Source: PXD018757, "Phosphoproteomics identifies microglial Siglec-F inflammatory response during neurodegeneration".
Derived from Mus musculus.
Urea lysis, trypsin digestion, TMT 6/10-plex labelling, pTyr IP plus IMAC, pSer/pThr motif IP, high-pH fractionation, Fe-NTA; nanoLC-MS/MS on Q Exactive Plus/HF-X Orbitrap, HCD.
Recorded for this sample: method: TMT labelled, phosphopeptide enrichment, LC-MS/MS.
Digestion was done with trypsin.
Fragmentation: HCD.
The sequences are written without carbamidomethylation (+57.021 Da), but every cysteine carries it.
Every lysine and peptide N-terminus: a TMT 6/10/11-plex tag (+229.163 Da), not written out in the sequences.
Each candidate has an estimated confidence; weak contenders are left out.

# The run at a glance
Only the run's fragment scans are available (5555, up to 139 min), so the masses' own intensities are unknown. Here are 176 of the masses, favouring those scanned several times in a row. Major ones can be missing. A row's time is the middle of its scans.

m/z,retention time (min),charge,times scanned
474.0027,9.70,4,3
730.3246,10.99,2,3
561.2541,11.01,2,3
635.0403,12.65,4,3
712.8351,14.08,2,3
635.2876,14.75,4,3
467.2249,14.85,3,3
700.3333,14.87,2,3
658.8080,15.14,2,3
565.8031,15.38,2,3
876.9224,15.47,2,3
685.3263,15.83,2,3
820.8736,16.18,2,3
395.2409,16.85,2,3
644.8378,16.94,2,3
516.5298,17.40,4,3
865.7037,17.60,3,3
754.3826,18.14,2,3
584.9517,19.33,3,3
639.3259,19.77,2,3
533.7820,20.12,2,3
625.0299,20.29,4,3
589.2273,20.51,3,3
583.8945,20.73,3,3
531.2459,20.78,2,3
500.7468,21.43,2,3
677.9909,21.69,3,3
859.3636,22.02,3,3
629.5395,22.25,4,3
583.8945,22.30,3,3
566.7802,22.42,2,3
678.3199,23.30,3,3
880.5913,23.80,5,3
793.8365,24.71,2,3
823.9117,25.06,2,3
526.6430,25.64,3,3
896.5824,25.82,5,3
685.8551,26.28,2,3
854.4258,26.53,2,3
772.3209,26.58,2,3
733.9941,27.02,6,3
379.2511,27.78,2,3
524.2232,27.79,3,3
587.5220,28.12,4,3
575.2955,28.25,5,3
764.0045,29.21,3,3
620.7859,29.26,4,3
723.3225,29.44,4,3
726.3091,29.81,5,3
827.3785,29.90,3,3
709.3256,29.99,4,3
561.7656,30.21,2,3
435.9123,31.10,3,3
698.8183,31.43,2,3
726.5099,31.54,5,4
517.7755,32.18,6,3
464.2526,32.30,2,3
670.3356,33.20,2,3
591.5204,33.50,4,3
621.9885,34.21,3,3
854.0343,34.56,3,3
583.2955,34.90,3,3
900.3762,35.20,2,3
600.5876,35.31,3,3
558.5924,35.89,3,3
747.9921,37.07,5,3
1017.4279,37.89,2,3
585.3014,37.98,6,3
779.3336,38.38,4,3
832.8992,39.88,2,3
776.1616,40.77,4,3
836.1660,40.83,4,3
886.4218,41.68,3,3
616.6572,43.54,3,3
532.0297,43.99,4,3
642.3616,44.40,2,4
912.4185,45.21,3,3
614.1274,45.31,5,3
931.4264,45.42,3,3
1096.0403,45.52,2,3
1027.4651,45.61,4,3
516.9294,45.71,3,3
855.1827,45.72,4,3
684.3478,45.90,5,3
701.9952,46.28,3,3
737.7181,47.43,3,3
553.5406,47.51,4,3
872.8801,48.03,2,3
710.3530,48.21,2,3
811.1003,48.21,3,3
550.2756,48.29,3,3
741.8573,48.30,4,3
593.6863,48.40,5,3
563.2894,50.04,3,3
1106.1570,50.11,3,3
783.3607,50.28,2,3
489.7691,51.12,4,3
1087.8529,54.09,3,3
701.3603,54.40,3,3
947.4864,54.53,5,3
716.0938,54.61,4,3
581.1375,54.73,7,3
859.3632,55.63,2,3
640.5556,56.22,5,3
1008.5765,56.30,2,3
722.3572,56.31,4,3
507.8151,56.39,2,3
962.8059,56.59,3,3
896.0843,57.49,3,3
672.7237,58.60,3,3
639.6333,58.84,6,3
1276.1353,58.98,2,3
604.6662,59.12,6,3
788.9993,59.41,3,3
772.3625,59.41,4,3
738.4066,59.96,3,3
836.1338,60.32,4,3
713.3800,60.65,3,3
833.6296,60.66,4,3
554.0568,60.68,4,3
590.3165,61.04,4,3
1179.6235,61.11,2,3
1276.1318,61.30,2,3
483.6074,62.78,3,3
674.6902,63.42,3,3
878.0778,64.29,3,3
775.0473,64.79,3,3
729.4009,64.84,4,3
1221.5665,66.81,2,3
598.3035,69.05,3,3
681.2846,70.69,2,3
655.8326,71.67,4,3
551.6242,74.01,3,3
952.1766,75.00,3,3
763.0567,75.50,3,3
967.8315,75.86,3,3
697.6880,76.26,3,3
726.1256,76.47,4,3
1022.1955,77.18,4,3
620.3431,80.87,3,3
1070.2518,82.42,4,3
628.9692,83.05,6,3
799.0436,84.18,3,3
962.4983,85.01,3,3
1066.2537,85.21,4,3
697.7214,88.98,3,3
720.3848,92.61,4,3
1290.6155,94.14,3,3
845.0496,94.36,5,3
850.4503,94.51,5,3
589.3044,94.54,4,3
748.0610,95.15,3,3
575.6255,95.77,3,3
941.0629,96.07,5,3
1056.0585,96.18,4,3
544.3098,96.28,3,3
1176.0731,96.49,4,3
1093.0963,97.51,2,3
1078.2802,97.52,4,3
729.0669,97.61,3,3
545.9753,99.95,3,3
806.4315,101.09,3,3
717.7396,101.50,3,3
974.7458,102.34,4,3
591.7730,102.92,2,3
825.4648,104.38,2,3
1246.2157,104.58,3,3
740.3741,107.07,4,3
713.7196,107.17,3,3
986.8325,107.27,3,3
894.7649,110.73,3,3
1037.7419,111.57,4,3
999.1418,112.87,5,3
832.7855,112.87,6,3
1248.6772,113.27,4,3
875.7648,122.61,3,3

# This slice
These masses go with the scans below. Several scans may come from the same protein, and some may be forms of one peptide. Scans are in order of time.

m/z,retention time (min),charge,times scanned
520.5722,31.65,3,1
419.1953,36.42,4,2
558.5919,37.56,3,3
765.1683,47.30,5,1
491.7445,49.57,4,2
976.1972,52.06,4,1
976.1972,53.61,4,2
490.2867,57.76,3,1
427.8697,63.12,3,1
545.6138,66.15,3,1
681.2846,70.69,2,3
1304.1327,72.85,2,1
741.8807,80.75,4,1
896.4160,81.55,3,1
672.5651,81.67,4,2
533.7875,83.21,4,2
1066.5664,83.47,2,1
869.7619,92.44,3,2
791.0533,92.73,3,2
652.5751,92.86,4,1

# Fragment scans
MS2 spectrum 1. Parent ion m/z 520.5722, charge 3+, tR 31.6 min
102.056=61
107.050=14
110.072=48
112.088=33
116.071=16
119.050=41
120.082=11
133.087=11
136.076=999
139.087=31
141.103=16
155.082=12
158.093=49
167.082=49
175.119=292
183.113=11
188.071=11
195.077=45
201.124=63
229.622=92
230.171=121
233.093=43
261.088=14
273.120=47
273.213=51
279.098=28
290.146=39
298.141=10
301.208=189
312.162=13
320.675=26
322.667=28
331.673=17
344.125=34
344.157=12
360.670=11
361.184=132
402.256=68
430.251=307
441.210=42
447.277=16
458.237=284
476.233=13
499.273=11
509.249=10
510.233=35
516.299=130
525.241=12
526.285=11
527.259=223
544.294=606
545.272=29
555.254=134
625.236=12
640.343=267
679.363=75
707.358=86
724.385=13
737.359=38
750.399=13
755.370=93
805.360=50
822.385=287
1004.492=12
Marked peaks:
175.119  y1
290.146  y2
361.184  y3
458.237  y4
229.622  y4^2
625.236  y5
301.208  b1
430.251  b2
544.294  b3
707.358  b4
822.385  b5
158.093  y1-17
273.120  y2-17
344.157  y3-17
441.210  y4-17
640.343  y6-98
320.675  y6-98^2
755.370  y7-98
526.285  b3-18
805.360  b5-17
1004.492  b7-98
273.213  a1
402.256  a2
516.299  a3
679.363  a4
279.098  internal YD
102.056  immonium E
112.088  immonium R-17
136.076  immonium Y
230.171  tag ion
Putative IDs:
#1 AENYDIS[Phospho]PADR 99%
Source protein: Ubiquitin-like modifier-activating enzyme 1 (Uba1, Q02053)

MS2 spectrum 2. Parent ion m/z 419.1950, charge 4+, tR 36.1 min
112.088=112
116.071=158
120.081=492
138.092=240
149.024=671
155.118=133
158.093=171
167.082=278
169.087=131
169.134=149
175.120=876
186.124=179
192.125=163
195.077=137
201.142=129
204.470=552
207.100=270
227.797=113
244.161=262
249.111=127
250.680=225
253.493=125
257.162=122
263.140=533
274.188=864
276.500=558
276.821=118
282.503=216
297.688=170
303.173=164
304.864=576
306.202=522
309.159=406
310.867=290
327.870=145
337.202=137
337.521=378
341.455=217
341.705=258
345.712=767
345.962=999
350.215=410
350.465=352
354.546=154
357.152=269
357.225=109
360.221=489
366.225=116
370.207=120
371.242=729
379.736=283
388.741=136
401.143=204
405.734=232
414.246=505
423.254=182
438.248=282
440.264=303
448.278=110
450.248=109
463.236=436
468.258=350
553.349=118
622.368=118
Marked peaks:
175.120  y1
274.188  y2
371.242  y3
186.124  y3^2
158.093  y1-17
257.162  y2-17
440.264  y4-98
553.349  y5-98
306.202  b3-98^2
379.736  b4-98^2
463.236  b5-98^2
112.088  immonium R-17
120.081  immonium F
Putative IDs:
#1 RRS[Phospho]FS[Phospho]IS[Phospho]PVR 90%
Source protein: Protein SON (Son, Q9QX47)

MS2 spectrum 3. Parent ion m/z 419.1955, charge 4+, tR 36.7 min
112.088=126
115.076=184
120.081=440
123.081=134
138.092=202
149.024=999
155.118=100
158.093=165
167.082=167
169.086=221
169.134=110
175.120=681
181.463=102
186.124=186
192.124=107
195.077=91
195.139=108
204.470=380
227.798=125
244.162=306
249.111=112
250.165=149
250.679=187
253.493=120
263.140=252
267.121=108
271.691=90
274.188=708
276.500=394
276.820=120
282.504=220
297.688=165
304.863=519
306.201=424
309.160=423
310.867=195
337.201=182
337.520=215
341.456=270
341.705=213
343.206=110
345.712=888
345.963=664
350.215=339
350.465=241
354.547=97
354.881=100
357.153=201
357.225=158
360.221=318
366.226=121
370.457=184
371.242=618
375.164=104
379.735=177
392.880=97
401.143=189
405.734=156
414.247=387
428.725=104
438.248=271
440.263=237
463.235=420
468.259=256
Same precursor as scan 2. Recurring here: that scan's y1, y2, y3 and y3^2.
Marked peaks:
175.120  y1
274.188  y2
371.242  y3
186.124  y3^2
271.691  b2^2
181.463  b2^3
428.725  b4^2
158.093  y1-17
440.263  y4-98
306.201  b3-98^2
379.735  b4-98^2
463.235  b5-98^2
112.088  immonium R-17
120.081  immonium F
Putative IDs:
#1 RRS[Phospho]FS[Phospho]IS[Phospho]PVR 98%
Source protein: Protein SON (Son, Q9QX47)

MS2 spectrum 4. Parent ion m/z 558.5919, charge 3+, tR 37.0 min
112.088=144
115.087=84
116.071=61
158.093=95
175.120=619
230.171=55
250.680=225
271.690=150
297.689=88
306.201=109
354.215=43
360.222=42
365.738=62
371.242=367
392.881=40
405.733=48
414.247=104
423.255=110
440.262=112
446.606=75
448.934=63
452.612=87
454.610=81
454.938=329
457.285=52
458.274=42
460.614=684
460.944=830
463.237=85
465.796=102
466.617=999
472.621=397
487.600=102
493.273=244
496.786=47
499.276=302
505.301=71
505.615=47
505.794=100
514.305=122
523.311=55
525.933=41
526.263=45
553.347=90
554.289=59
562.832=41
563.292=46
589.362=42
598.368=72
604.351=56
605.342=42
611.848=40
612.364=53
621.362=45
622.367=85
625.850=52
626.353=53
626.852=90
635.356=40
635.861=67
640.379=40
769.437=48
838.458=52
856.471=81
Same neutral mass as scan 3, in a different charge state and at about the same time. Shared peaks include that scan's b2^2, y1 and y3.
Marked peaks:
175.120  y1
371.242  y3
271.690  b2^2
158.093  y1-17
354.215  y3-17
440.262  y4-98
553.347  y5-98
306.201  b3-98^2
463.237  b5-98^2
525.933  precursor-98^3
112.088  immonium R-17
230.171  tag ion
526.263  precursor-98^3 M+1
Putative IDs:
#1 RRS[Phospho]FS[Phospho]IS[Phospho]PVR 99%
Source protein: Protein SON (Son, Q9QX47)

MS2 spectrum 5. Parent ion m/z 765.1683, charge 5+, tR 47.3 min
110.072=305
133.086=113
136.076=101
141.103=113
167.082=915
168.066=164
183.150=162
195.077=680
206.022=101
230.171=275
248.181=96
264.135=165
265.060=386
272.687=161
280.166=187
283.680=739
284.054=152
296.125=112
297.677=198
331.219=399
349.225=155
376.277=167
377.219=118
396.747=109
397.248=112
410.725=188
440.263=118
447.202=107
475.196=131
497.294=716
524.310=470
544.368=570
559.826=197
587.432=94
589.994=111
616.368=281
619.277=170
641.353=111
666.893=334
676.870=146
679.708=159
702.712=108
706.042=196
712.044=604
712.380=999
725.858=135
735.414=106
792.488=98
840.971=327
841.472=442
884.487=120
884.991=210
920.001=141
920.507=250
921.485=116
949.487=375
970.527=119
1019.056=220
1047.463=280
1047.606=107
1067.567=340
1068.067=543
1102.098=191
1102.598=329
Marked peaks:
792.488  y7
396.747  y7^2
440.263  y8^2
1047.606  y10
524.310  y10^2
559.826  y11^2
616.368  y12^2
666.893  y13^2
840.971  y16^2
884.487  y17^2
589.994  y17^3
920.001  y18^2
970.527  y19^2
1019.056  y20^2
679.708  y20^3
331.219  b1
1047.463  b7
1102.098  y22-98^2
497.294  b3-98
949.487  b7-98
475.196  internal PS[Phospho]PL
110.072  immonium H
230.171  tag ion
397.248  y7^2 M+1
841.472  y16^2 M+1
884.991  y17^2 M+1
920.507  y18^2 M+1
1102.598  y22-98^2 M+1
Putative IDs:
#1 TPS[Phospho]PPEEPS[Phospho]PLPS[Phospho]PTASPNHTLAPASPAPVRPR 95%
Source protein: Amphiphysin (Amph, Q7TQF7)

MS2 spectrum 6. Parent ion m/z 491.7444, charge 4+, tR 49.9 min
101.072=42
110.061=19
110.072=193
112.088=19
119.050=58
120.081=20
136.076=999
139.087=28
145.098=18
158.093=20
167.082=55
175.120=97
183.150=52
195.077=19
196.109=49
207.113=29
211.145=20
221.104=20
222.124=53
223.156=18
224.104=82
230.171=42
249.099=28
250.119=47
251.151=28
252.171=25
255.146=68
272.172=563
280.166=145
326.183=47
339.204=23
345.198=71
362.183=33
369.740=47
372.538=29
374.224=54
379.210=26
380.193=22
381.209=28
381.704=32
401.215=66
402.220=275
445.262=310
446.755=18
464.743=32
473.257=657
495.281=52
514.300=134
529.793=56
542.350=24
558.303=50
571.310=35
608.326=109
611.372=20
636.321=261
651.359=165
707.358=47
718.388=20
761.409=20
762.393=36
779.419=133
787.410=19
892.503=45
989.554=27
Marked peaks:
175.120  y1
272.172  y2
401.215  y3
514.300  y4
651.359  y5
326.183  y5^2
779.419  y6
892.503  y7
446.755  y7^2
989.554  y8
495.281  y8^2
345.198  b1
402.220  b2
473.257  b3
636.321  b4
707.358  b5
158.093  y1-17
255.146  y2-17
761.409  y6-18
762.393  y6-17
381.209  y6-18^2
381.704  y6-17^2
529.793  y9-98^2
374.224  a2
445.262  a3
608.326  a4
183.150  internal PL-28
211.145  internal PL
223.156  internal HL-28
251.151  internal HL
339.204  internal PLQ
362.183  internal HLE-18
379.210  internal LQH
380.193  internal HLE
718.388  internal PLQHLE
101.072  immonium Q
110.072  immonium H
112.088  immonium R-17
136.076  immonium Y
230.171  tag ion
Putative IDs:
#1 DGAYATS[Phospho]PLQHLEPR 98%
Source protein: RIKEN cDNA B630019K06 gene (B630019K06Rik, Q7TNS5)

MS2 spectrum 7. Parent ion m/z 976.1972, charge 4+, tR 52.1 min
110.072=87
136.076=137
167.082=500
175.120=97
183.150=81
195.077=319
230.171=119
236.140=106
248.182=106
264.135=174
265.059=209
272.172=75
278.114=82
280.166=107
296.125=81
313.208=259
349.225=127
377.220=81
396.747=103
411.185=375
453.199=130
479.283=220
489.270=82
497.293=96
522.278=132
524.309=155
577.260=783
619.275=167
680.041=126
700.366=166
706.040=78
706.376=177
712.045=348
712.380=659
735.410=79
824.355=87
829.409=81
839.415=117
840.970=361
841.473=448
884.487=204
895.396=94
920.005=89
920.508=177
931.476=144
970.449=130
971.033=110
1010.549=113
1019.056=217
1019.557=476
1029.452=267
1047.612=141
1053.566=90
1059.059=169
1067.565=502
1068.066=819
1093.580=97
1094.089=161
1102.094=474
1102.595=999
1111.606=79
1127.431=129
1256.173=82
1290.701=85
Compared with scan 5, the neutral mass is about 79.95 Da heavier. Shared peaks include that scan's y7^2, y10, y10^2, y16^2, y17^2, y18^2 and y20^2. Moved by the same mass: that scan's b7 to 1127.431.
Marked peaks:
175.120  y1
272.172  y2
396.747  y7^2
1047.612  y10
524.309  y10^2
840.970  y16^2
884.487  y17^2
920.005  y18^2
1019.056  y20^2
411.185  b1
1127.431  b7
1010.549  y20-17^2
1053.566  y21-98^2
1102.094  y22-98^2
577.260  b3-98
1029.452  b7-98
453.199  internal PPEE
110.072  immonium H
230.171  tag ion
841.473  y16^2 M+1
920.508  y18^2 M+1
1019.557  y20^2 M+1
1102.595  y22-98^2 M+1
Putative IDs:
#1 T[Phospho]PS[Phospho]PPEEPS[Phospho]PLPS[Phospho]PTASPNHTLAPASPAPVRPR 90%
Source protein: Amphiphysin (Amph, Q7TQF7)

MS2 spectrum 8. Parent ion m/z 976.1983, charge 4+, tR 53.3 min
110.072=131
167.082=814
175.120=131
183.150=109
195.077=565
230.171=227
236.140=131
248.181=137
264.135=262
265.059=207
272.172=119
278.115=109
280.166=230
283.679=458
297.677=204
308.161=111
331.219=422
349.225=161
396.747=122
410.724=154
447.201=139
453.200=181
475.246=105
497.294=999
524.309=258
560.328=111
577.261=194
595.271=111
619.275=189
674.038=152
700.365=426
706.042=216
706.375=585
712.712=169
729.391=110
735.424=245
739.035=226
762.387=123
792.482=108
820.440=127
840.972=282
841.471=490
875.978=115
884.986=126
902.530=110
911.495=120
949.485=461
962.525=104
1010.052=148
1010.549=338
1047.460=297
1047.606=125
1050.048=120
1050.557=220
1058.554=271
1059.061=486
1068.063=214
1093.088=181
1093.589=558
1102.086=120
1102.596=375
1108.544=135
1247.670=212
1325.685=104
The same precursor as scan 7. A modification may sit on another residue here, which would move the fragments between the two sites. The peaks in common include scan 7's y1, y2, y7^2, y10, y10^2 and y16^2.
Marked peaks:
175.120  y1
272.172  y2
792.482  y7
396.747  y7^2
1047.606  y10
524.309  y10^2
735.424  y14^2
840.972  y16^2
331.219  b1
595.271  b3
1047.460  b7
1010.052  y20-98^2
497.294  b3-98
577.261  b3-18
820.440  b6-98
949.485  b7-98
453.200  internal PPEE
110.072  immonium H
230.171  tag ion
841.471  y16^2 M+1
1010.549  y20-98^2 M+1
Putative IDs:
#1 TPS[Phospho]PPEEPS[Phospho]PLPS[Phospho]PTAS[Phospho]PNHTLAPASPAPVRPR 70%
#2 TPS[Phospho]PPEEPS[Phospho]PLPS[Phospho]PT[Phospho]ASPNHTLAPASPAPVRPR 10%
Source protein: Amphiphysin (Amph, Q7TQF7), if the peptide is right

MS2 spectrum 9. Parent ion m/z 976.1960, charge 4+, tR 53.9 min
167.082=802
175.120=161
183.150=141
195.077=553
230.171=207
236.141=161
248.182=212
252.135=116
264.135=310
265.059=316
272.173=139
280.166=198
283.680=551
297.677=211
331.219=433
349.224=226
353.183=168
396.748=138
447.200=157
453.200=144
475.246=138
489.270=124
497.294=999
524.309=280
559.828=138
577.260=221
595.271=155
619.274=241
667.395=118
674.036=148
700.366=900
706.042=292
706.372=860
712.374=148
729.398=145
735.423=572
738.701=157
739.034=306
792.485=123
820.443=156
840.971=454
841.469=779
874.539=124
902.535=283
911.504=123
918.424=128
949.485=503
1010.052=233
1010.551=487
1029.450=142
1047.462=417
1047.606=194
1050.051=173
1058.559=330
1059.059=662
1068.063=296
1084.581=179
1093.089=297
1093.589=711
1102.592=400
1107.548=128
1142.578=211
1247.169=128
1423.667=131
Same precursor as scan 7, but 2 min later. A modification may sit on another residue here, which would move the fragments between the two sites. Shared peaks include that scan's y1, y2, y7^2, y10, y10^2 and y16^2.
Marked peaks:
175.120  y1
272.173  y2
792.485  y7
396.748  y7^2
1047.606  y10
524.309  y10^2
559.828  y11^2
735.423  y14^2
840.971  y16^2
331.219  b1
595.271  b3
918.424  b6
1047.462  b7
1010.052  y20-98^2
497.294  b3-98
577.260  b3-18
820.443  b6-98
949.485  b7-98
1029.450  b7-18
1423.667  b11-98
353.183  internal PASP
453.200  internal PPEE
230.171  tag ion
841.469  y16^2 M+1
1010.551  y20-98^2 M+1
Putative IDs:
#1 TPS[Phospho]PPEEPS[Phospho]PLPS[Phospho]PTAS[Phospho]PNHTLAPASPAPVRPR 70%
#2 TPS[Phospho]PPEEPS[Phospho]PLPS[Phospho]PT[Phospho]ASPNHTLAPASPAPVRPR 10%
Source protein: Amphiphysin (Amph, Q7TQF7), if the peptide is right

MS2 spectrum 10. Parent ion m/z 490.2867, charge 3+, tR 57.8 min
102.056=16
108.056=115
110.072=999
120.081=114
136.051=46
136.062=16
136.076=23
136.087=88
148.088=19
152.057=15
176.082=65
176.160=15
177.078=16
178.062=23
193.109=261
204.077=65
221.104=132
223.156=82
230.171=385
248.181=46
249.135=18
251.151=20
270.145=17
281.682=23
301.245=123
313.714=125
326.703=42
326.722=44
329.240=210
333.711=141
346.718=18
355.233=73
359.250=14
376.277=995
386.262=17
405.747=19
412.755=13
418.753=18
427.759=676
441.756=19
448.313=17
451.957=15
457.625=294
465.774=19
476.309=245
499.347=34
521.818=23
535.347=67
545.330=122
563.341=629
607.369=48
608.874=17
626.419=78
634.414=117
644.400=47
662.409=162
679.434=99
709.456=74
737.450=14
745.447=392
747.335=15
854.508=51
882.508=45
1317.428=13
Marked peaks:
376.277  y1
626.419  y3
313.714  y3^2
329.240  b1
476.309  b2
563.341  b3
662.409  b4
359.250  y1-17
709.456  y4-98
355.233  y4-98^2
521.818  y7-98^2
545.330  b3-18
644.400  b4-18
745.447  b5-98
882.508  b6-98
441.756  b6-98^2
301.245  a1
448.313  a2
535.347  a3
634.414  a4
457.625  precursor-98^3
223.156  internal HI-28
251.151  internal HI
110.072  immonium H
120.081  immonium F
230.171  tag ion
Putative IDs:
#1 VFSVT[Phospho]HIK 99%
Source protein: Synaptic vesicle glycoprotein 2A (Sv2a, Q9JIS5)

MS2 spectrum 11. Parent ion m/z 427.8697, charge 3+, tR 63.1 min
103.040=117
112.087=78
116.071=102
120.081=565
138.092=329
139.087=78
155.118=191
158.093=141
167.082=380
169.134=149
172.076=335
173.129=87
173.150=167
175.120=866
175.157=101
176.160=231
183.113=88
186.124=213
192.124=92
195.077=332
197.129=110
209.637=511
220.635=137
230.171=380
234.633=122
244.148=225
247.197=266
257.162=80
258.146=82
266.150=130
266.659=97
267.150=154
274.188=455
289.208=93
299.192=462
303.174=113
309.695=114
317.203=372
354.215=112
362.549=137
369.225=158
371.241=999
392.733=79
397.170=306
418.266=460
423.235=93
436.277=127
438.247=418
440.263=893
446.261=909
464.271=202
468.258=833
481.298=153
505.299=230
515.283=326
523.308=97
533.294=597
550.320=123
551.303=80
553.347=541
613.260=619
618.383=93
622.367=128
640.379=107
Relative to scan 2, this peptide measures about 392.16 Da lighter. Shared peaks include scan 2's y1, y2, y3 and y3^2.
Marked peaks:
175.120  y1
274.188  y2
371.241  y3
186.124  y3^2
397.170  b1
158.093  y1-17
257.162  y2-17
354.215  y3-17
440.263  y4-98
220.635  y4-98^2
553.347  y5-98
640.379  y6-98
446.261  b2-98
533.294  b3-98
613.260  b3-18
169.134  internal PV-28
197.129  internal PV
112.087  immonium R-17
120.081  immonium F
230.171  tag ion
Putative IDs:
#1 S[Phospho]FSIS[Phospho]PVR 90%
#2 SFS[Phospho]IS[Phospho]PVR 10%
Source protein: Protein SON (Son, Q9QX47)

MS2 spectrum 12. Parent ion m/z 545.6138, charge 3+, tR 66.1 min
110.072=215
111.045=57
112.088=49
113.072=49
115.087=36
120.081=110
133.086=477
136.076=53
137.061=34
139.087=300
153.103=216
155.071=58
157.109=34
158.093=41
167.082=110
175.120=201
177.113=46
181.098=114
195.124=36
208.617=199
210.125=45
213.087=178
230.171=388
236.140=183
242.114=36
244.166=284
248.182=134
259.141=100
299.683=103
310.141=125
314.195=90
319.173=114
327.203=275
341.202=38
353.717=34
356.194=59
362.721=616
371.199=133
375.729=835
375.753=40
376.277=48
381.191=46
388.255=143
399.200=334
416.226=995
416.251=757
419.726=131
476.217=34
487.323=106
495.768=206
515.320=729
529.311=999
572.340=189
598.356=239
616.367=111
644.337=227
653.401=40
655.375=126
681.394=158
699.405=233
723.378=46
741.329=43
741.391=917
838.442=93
Marked peaks:
175.120  y1
319.173  y3
416.226  y4
208.617  y4^2
529.311  y5
644.337  y6
741.391  y7
371.199  y7^2
838.442  y8
419.726  y8^2
416.251  b1
515.320  b2
616.367  b3
157.109  y1-18
158.093  y1-17
399.200  y4-17
723.378  y7-18
598.356  b3-18
699.405  b4-98
388.255  a1
487.323  a2
213.087  internal PD
242.114  internal PGS
310.141  internal PPD
112.088  immonium R-17
230.171  tag ion
Putative IDs:
#1 WVTT[Phospho]PPDIPGSR 90%
#2 WVT[Phospho]TPPDIPGSR 5%
Source protein: Mitochondrial outer membrane protein SLC25A46 (Slc25a46, Q9CQS4)

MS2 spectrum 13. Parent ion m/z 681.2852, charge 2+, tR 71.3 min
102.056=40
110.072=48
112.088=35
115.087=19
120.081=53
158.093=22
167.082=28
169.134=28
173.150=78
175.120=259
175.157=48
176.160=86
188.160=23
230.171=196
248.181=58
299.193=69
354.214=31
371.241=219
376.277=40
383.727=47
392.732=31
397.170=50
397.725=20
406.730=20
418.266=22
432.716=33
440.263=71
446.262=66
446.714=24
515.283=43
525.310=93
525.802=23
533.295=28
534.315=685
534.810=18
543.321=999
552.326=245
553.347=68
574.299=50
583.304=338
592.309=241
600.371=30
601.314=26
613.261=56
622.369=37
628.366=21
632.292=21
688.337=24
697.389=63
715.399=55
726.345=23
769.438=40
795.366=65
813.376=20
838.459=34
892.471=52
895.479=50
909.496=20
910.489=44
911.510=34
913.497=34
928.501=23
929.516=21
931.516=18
Relative to scan 11, the neutral mass is about 79.97 Da heavier. The peaks in common include scan 11's b1, y1 and y3.
Marked peaks:
175.120  y1
371.241  y3
397.170  b1
158.093  y1-17
354.214  y3-17
440.263  y4-98
553.347  y5-98
446.262  b2-98
613.261  b3-98
726.345  b4-98
632.292  precursor-98^2
112.088  immonium R-17
120.081  immonium F
230.171  tag ion
Putative IDs:
#1 S[Phospho]FS[Phospho]IS[Phospho]PVR 99%
Source protein: Protein SON (Son, Q9QX47)

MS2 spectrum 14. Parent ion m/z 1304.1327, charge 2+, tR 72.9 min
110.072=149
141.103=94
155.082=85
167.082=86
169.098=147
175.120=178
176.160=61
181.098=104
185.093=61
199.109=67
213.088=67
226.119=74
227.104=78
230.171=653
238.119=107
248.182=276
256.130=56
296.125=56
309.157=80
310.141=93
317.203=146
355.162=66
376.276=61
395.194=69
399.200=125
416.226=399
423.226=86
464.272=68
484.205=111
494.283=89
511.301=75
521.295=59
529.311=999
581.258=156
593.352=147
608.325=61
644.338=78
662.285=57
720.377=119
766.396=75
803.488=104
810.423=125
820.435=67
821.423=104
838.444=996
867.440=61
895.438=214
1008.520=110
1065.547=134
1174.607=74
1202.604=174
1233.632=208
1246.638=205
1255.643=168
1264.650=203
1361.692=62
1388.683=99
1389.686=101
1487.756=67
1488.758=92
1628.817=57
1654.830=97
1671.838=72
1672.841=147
Compared with scan 12, this peptide measures about 972.43 Da heavier. Recurring here: scan 12's y1, y4, y5, y6 and y8. Moved by the same mass: that scan's b1 to 1388.683 (b11 here), b2 to 1487.756 (b12 here).
Marked peaks:
175.120  y1
416.226  y4
529.311  y5
644.338  y6
838.444  y8
317.203  b1
464.272  b2
521.295  b3
608.325  b4
766.396  b6
895.438  b7
1008.520  b8
1065.547  b9
1202.604  b10
1388.683  b11
1487.756  b12
399.200  y4-17
511.301  y5-18
820.435  y8-18
821.423  y8-17
1671.838  b14-98
867.440  a7
1174.607  a10
155.082  internal PG
185.093  internal PD-28
213.088  internal PD
310.141  internal PPD
423.226  internal PPDI
110.072  immonium H
230.171  tag ion
1389.686  b11 M+1
1488.758  b12 M+1
Putative IDs:
#1 SFGSGTELGHWVTT[Phospho]PPDIPGSR 95%
Source protein: Mitochondrial outer membrane protein SLC25A46 (Slc25a46, Q9CQS4)

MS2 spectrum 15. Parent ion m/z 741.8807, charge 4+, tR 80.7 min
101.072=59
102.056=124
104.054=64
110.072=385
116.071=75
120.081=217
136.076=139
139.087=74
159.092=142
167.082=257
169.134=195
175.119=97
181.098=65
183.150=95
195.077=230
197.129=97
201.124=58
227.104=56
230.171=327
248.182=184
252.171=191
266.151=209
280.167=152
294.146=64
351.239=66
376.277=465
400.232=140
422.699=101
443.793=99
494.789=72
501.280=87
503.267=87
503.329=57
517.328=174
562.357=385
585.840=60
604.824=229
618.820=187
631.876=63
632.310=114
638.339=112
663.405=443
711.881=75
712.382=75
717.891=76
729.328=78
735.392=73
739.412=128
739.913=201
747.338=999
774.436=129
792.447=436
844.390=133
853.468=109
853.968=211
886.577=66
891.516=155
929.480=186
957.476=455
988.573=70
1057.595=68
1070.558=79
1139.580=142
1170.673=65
Marked peaks:
175.119  y1
400.232  y3
501.280  y4
638.339  y5
886.577  b4
443.793  b4^2
517.328  b5^2
739.412  b9^2
853.468  b11^2
101.072  immonium Q
102.056  immonium E
104.054  immonium M
110.072  immonium H
120.081  immonium F
230.171  tag ion
739.913  b9^2 M+1
853.968  b11^2 M+1
Putative IDs:
#1 KGLEFPMTDLDMLS[Phospho]PIHTPQR 90%
Source protein: Target of Myb1 membrane trafficking protein (Tom1, O88746)

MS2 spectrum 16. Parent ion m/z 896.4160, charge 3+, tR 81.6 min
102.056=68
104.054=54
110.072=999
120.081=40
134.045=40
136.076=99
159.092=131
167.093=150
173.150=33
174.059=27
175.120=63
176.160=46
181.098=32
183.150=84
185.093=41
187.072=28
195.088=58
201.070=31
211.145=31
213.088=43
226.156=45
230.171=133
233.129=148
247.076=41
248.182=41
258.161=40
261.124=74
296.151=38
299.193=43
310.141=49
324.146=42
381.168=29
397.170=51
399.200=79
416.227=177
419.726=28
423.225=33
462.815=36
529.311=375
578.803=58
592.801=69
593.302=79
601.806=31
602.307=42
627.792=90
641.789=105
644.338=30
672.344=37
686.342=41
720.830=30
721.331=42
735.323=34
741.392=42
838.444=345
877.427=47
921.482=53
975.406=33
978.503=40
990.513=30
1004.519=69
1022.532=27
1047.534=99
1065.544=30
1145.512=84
Compared with scan 14, this peptide measures about 79.98 Da heavier. Shared peaks include scan 14's y1, y4, y5, y6 and y8. Shifted by that mass: that scan's b1 to 397.170, b7 to 975.406, b9 to 1145.512.
Marked peaks:
175.120  y1
416.227  y4
529.311  y5
644.338  y6
741.392  y7
838.444  y8
419.726  y8^2
397.170  b1
975.406  b7
1145.512  b9
641.789  b10^2
399.200  y4-17
921.482  y9-98
1022.532  y10-98
877.427  b7-98
990.513  b8-98
1047.534  b9-98
592.801  b10-98^2
167.093  internal GH-28
183.150  internal IP-28
185.093  internal PD-28
195.088  internal GH
211.145  internal IP
213.088  internal PD
296.151  internal HW-28
310.141  internal PPD
324.146  internal HW
381.168  internal GHW
423.225  internal PPDI
102.056  immonium E
110.072  immonium H
120.081  immonium F
159.092  immonium W
230.171  tag ion
593.302  b10-98^2 M+1
Putative IDs:
#1 S[Phospho]FGSGTELGHWVTT[Phospho]PPDIPGSR 90%
Source protein: Mitochondrial outer membrane protein SLC25A46 (Slc25a46, Q9CQS4)

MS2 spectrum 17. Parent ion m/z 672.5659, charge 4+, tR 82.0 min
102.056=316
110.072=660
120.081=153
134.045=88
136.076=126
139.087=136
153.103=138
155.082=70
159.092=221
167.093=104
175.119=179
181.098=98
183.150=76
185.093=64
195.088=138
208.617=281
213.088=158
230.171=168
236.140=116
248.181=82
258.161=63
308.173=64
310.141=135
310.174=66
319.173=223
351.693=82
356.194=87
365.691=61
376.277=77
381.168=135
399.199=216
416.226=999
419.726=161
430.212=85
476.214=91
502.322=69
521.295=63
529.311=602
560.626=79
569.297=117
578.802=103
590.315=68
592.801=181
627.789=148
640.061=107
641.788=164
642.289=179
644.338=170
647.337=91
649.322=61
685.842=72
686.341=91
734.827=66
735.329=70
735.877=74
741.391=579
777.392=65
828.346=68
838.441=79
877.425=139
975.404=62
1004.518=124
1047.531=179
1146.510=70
The same neutral mass as scan 16, at another charge and at about the same time. A modification may sit on another residue here, which would move the fragments between the two sites. Shared peaks include that scan's b10^2, y1, y4, y5, y6, y7, y8 and y8^2.
Marked peaks:
175.119  y1
319.173  y3
416.226  y4
208.617  y4^2
529.311  y5
644.338  y6
741.391  y7
838.441  y8
419.726  y8^2
521.295  b3
975.404  b7
641.788  b10^2
734.827  b11^2
399.199  y4-17
590.315  b4-98
647.337  b5-98
828.346  b6-18
877.425  b7-98
1047.531  b9-98
592.801  b10-98^2
685.842  b11-98^2
155.082  internal PG
167.093  internal GH-28
185.093  internal PD-28
195.088  internal GH
213.088  internal PD
308.173  internal LGH
310.141  internal PPD
381.168  internal GHW
102.056  immonium E
110.072  immonium H
120.081  immonium F
159.092  immonium W
230.171  tag ion
642.289  b10^2 M+1
686.341  b11-98^2 M+1
735.329  b11^2 M+1
Putative IDs:
#1 SFGS[Phospho]GTELGHWVTT[Phospho]PPDIPGSR 75%
#2 SFGS[Phospho]GTELGHWVT[Phospho]TPPDIPGSR 10%
#3 SFGSGT[Phospho]ELGHWVTT[Phospho]PPDIPGSR 5%
Source protein: Mitochondrial outer membrane protein SLC25A46 (Slc25a46, Q9CQS4)

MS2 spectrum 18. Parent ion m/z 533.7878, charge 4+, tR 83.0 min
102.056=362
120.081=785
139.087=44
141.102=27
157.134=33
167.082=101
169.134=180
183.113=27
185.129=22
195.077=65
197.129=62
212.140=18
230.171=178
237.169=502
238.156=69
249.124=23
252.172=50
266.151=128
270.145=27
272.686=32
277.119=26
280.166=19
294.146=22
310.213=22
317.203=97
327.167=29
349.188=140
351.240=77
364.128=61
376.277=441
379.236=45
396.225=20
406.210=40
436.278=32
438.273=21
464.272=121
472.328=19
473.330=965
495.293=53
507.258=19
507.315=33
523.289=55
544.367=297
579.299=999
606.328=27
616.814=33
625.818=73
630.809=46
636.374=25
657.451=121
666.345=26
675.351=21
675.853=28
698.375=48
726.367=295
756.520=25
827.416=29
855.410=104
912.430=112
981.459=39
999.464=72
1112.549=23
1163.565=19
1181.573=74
Marked peaks:
376.277  y1
473.330  y2
237.169  y2^2
544.367  y3
272.686  y3^2
657.451  y4
756.520  y5
317.203  b1
464.272  b2
579.299  b3
726.367  b4
855.410  b5
912.430  b6
999.464  b7
1112.549  b8
981.459  b7-18
1181.573  b9-98
436.278  a2
698.375  a4
827.416  a5
157.134  internal IA-28
169.134  internal PV-28
185.129  internal IA
197.129  internal PV
249.124  internal FE-28
277.119  internal FE
310.213  internal PVI
364.128  internal S[Phospho]PV
102.056  immonium E
120.081  immonium F
230.171  tag ion
Putative IDs:
#1 SFDFEGSLS[Phospho]PVIAPK 99%
Source protein: Anaphase-promoting complex subunit 1 (Anapc1, P53995)

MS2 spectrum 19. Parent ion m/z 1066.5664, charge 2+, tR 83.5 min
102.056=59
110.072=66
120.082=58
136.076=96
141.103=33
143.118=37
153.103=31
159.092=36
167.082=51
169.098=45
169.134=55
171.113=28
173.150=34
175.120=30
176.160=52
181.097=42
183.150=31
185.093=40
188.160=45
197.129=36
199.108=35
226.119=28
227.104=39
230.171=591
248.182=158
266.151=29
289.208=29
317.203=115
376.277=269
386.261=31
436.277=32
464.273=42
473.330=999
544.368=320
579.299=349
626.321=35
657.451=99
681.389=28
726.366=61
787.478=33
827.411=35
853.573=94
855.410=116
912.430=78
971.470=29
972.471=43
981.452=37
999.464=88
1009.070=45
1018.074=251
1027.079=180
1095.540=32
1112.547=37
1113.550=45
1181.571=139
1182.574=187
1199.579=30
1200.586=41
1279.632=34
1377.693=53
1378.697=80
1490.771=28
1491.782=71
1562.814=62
Same neutral mass as scan 18, at another charge. Shared peaks include that scan's b5, b6, b7, b8, y1, y2, y3 and y4.
Marked peaks:
376.277  y1
473.330  y2
544.368  y3
657.451  y4
853.573  y6
317.203  b1
464.273  b2
579.299  b3
726.366  b4
855.410  b5
912.430  b6
999.464  b7
1112.547  b8
981.452  b7-18
1181.571  b9-98
1377.693  b11-98
1490.771  b12-98
289.208  a1
436.277  a2
827.411  a5
971.470  a7
141.103  internal AP-28
169.098  internal AP
169.134  internal PV-28
197.129  internal PV
102.056  immonium E
120.082  immonium F
230.171  tag ion
1113.550  b8 M+1
1182.574  b9-98 M+1
1378.697  b11-98 M+1
Putative IDs:
#1 SFDFEGSLS[Phospho]PVIAPK 99%
Source protein: Anaphase-promoting complex subunit 1 (Anapc1, P53995)

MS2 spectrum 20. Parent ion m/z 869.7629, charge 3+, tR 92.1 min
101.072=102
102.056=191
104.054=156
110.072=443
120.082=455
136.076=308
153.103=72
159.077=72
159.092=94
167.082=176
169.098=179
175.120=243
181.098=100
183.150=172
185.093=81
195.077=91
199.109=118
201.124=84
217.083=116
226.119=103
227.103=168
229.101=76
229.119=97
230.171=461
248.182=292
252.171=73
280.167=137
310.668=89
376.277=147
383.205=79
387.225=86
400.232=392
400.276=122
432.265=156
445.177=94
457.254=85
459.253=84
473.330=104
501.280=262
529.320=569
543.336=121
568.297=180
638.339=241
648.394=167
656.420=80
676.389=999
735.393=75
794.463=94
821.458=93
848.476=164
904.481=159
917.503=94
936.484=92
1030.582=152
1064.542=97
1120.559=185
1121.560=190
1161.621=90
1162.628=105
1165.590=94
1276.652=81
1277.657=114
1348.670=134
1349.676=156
Relative to scan 15, the neutral mass is about 357.23 Da lighter. The peaks in common include scan 15's y1, y3, y4 and y5.
Marked peaks:
175.120  y1
400.232  y3
501.280  y4
638.339  y5
848.476  y7
400.276  b2
529.320  b3
676.389  b4
904.481  b6
1120.559  b8
1348.670  b10
383.205  y3-17
310.668  y5-18^2
917.503  y8-98
459.253  y8-98^2
1030.582  y9-98
1161.621  y10-98
1276.652  y11-98
648.394  a4
181.098  internal TP-18
199.109  internal TP
201.124  internal DL-28
217.083  internal TD
226.119  internal PQ
229.101  internal PM
229.119  internal DL
445.177  internal PMTD
101.072  immonium Q
102.056  immonium E
104.054  immonium M
110.072  immonium H
120.082  immonium F
230.171  tag ion
1121.560  b8 M+1
1162.628  y10-98 M+1
1277.657  y11-98 M+1
1349.676  b10 M+1
Putative IDs:
#1 GLEFPMTDLDMLS[Phospho]PIHTPQR 99%
Source protein: Target of Myb1 membrane trafficking protein (Tom1, O88746)

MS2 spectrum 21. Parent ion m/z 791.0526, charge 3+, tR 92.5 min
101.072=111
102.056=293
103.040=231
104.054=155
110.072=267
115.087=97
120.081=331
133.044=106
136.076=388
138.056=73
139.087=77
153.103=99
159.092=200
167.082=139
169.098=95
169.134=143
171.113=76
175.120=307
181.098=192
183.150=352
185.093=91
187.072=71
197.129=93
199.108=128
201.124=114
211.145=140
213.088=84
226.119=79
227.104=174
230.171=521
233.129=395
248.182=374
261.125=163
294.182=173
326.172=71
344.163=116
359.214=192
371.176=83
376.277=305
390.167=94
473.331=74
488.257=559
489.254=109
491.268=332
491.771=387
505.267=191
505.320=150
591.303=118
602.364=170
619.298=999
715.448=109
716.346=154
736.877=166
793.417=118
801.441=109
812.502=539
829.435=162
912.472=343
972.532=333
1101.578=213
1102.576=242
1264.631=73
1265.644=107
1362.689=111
Marked peaks:
175.120  y1
602.364  y5
715.448  y6
812.502  y7
972.532  y8
1101.578  y9
1264.631  y10
359.214  b1
488.257  b2
619.298  b3
716.346  b4
829.435  b5
912.472  b6-98
591.303  a3
801.441  a5
371.176  internal CPL
390.167  internal PYE
102.056  immonium E
104.054  immonium M
133.044  immonium C(cam)
136.076  immonium Y
230.171  tag ion
1102.576  y9 M+1
1265.644  y10 M+1
Putative IDs:
#1 EEMPIT[Phospho]PYECPLLNSLR 98%
Source protein: BTB/POZ domain-containing protein KCTD7 (Kctd7, Q8BJK1)

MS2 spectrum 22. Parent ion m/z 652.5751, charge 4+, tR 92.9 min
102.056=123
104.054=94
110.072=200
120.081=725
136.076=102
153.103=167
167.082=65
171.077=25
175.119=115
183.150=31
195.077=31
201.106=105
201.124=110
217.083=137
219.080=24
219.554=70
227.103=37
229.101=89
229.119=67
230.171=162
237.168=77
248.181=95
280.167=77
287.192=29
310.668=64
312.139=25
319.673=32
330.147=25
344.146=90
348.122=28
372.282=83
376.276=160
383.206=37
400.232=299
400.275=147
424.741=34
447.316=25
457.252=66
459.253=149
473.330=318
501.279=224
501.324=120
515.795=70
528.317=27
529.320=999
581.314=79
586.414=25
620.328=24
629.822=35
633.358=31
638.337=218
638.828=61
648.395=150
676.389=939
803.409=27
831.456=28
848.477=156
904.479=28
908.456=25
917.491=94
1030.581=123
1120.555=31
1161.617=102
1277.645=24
Same neutral mass as scan 20, at another charge. The peaks in common include scan 20's b4, b6, b8, y1, y3, y4, y5 and y7.
Marked peaks:
175.119  y1
400.232  y3
501.279  y4
638.337  y5
319.673  y5^2
848.477  y7
424.741  y7^2
287.192  b1
400.275  b2
529.320  b3
676.389  b4
904.479  b6
1120.555  b8
383.206  y3-17
620.328  y5-18
310.668  y5-18^2
831.456  y7-17
917.491  y8-98
459.253  y8-98^2
1030.581  y9-98
515.795  y9-98^2
1161.617  y10-98
581.314  y10-98^2
638.828  y11-98^2
803.409  y14-98^2
372.282  a2
501.324  a3
648.395  a4
201.106  internal PM-28
201.124  internal DL-28
217.083  internal TD
229.101  internal PM
229.119  internal DL
312.139  internal PMT-18
330.147  internal PMT
344.146  internal DLD
348.122  internal MTD
102.056  immonium E
104.054  immonium M
110.072  immonium H
120.081  immonium F
230.171  tag ion
Putative IDs:
#1 GLEFPMTDLDMLS[Phospho]PIHTPQR 99%
Source protein: Target of Myb1 membrane trafficking protein (Tom1, O88746)

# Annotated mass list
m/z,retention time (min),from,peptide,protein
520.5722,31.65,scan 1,AENYDIS[Phospho]PADR,Uba1
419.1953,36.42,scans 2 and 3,RRS[Phospho]FS[Phospho]IS[Phospho]PVR,Son
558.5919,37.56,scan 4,RRS[Phospho]FS[Phospho]IS[Phospho]PVR,Son
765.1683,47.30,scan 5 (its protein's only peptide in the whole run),TPS[Phospho]PPEEPS[Phospho]PLPS[Phospho]PTASPNHTLAPASPAPVRPR,Amph (rests on one peptide)
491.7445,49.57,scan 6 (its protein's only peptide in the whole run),DGAYATS[Phospho]PLQHLEPR,RIKEN cDNA B630019K06 gene (Q7TNS5) (rests on one peptide)
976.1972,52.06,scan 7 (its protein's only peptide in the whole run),T[Phospho]PS[Phospho]PPEEPS[Phospho]PLPS[Phospho]PTASPNHTLAPASPAPVRPR,Amph (rests on one peptide)
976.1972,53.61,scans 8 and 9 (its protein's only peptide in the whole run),TPS[Phospho]PPEEPS[Phospho]PLPS[Phospho]PTAS[Phospho]PNHTLAPASPAPVRPR (uncertain),"Amph, if the peptide is right (rests on one peptide)"
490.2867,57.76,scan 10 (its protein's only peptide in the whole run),VFSVT[Phospho]HIK,Sv2a (rests on one peptide)
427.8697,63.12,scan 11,S[Phospho]FSIS[Phospho]PVR (site uncertain),Son
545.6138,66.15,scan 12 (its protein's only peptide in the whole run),WVTT[Phospho]PPDIPGSR (site uncertain),Slc25a46 (rests on one peptide)
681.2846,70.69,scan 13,S[Phospho]FS[Phospho]IS[Phospho]PVR,Son
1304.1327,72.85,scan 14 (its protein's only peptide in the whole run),SFGSGTELGHWVTT[Phospho]PPDIPGSR,Slc25a46 (rests on one peptide)
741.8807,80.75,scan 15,KGLEFPMTDLDMLS[Phospho]PIHTPQR,Tom1
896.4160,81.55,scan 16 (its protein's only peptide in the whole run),S[Phospho]FGSGTELGHWVTT[Phospho]PPDIPGSR,Slc25a46 (rests on one peptide)
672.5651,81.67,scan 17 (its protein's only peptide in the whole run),SFGS[Phospho]GTELGHWVTT[Phospho]PPDIPGSR (site uncertain),Slc25a46 (rests on one peptide)
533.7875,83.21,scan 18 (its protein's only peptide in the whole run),SFDFEGSLS[Phospho]PVIAPK,Anapc1 (rests on one peptide)
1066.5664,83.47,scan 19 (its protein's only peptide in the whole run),SFDFEGSLS[Phospho]PVIAPK,Anapc1 (rests on one peptide)
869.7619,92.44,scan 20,GLEFPMTDLDMLS[Phospho]PIHTPQR,Tom1
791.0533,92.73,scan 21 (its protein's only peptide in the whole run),EEMPIT[Phospho]PYECPLLNSLR,Kctd7 (rests on one peptide)
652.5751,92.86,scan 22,GLEFPMTDLDMLS[Phospho]PIHTPQR,Tom1

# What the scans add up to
- Scans 2, 3, 4, 11 and 13: 2 peptides of Protein SON (Son, Q9QX47). These scans cover residues 2025-2034 of its 2444 residues.
- Scans 12, 14, 16 and 17: 2 peptides of Mitochondrial outer membrane protein SLC25A46 (Slc25a46, Q9CQS4). These scans cover residues 32-53 of its 418 residues.
- Scans 15, 20 and 22: 2 peptides of Target of Myb1 membrane trafficking protein (Tom1, O88746). These scans cover residues 147-167 of its 492 residues.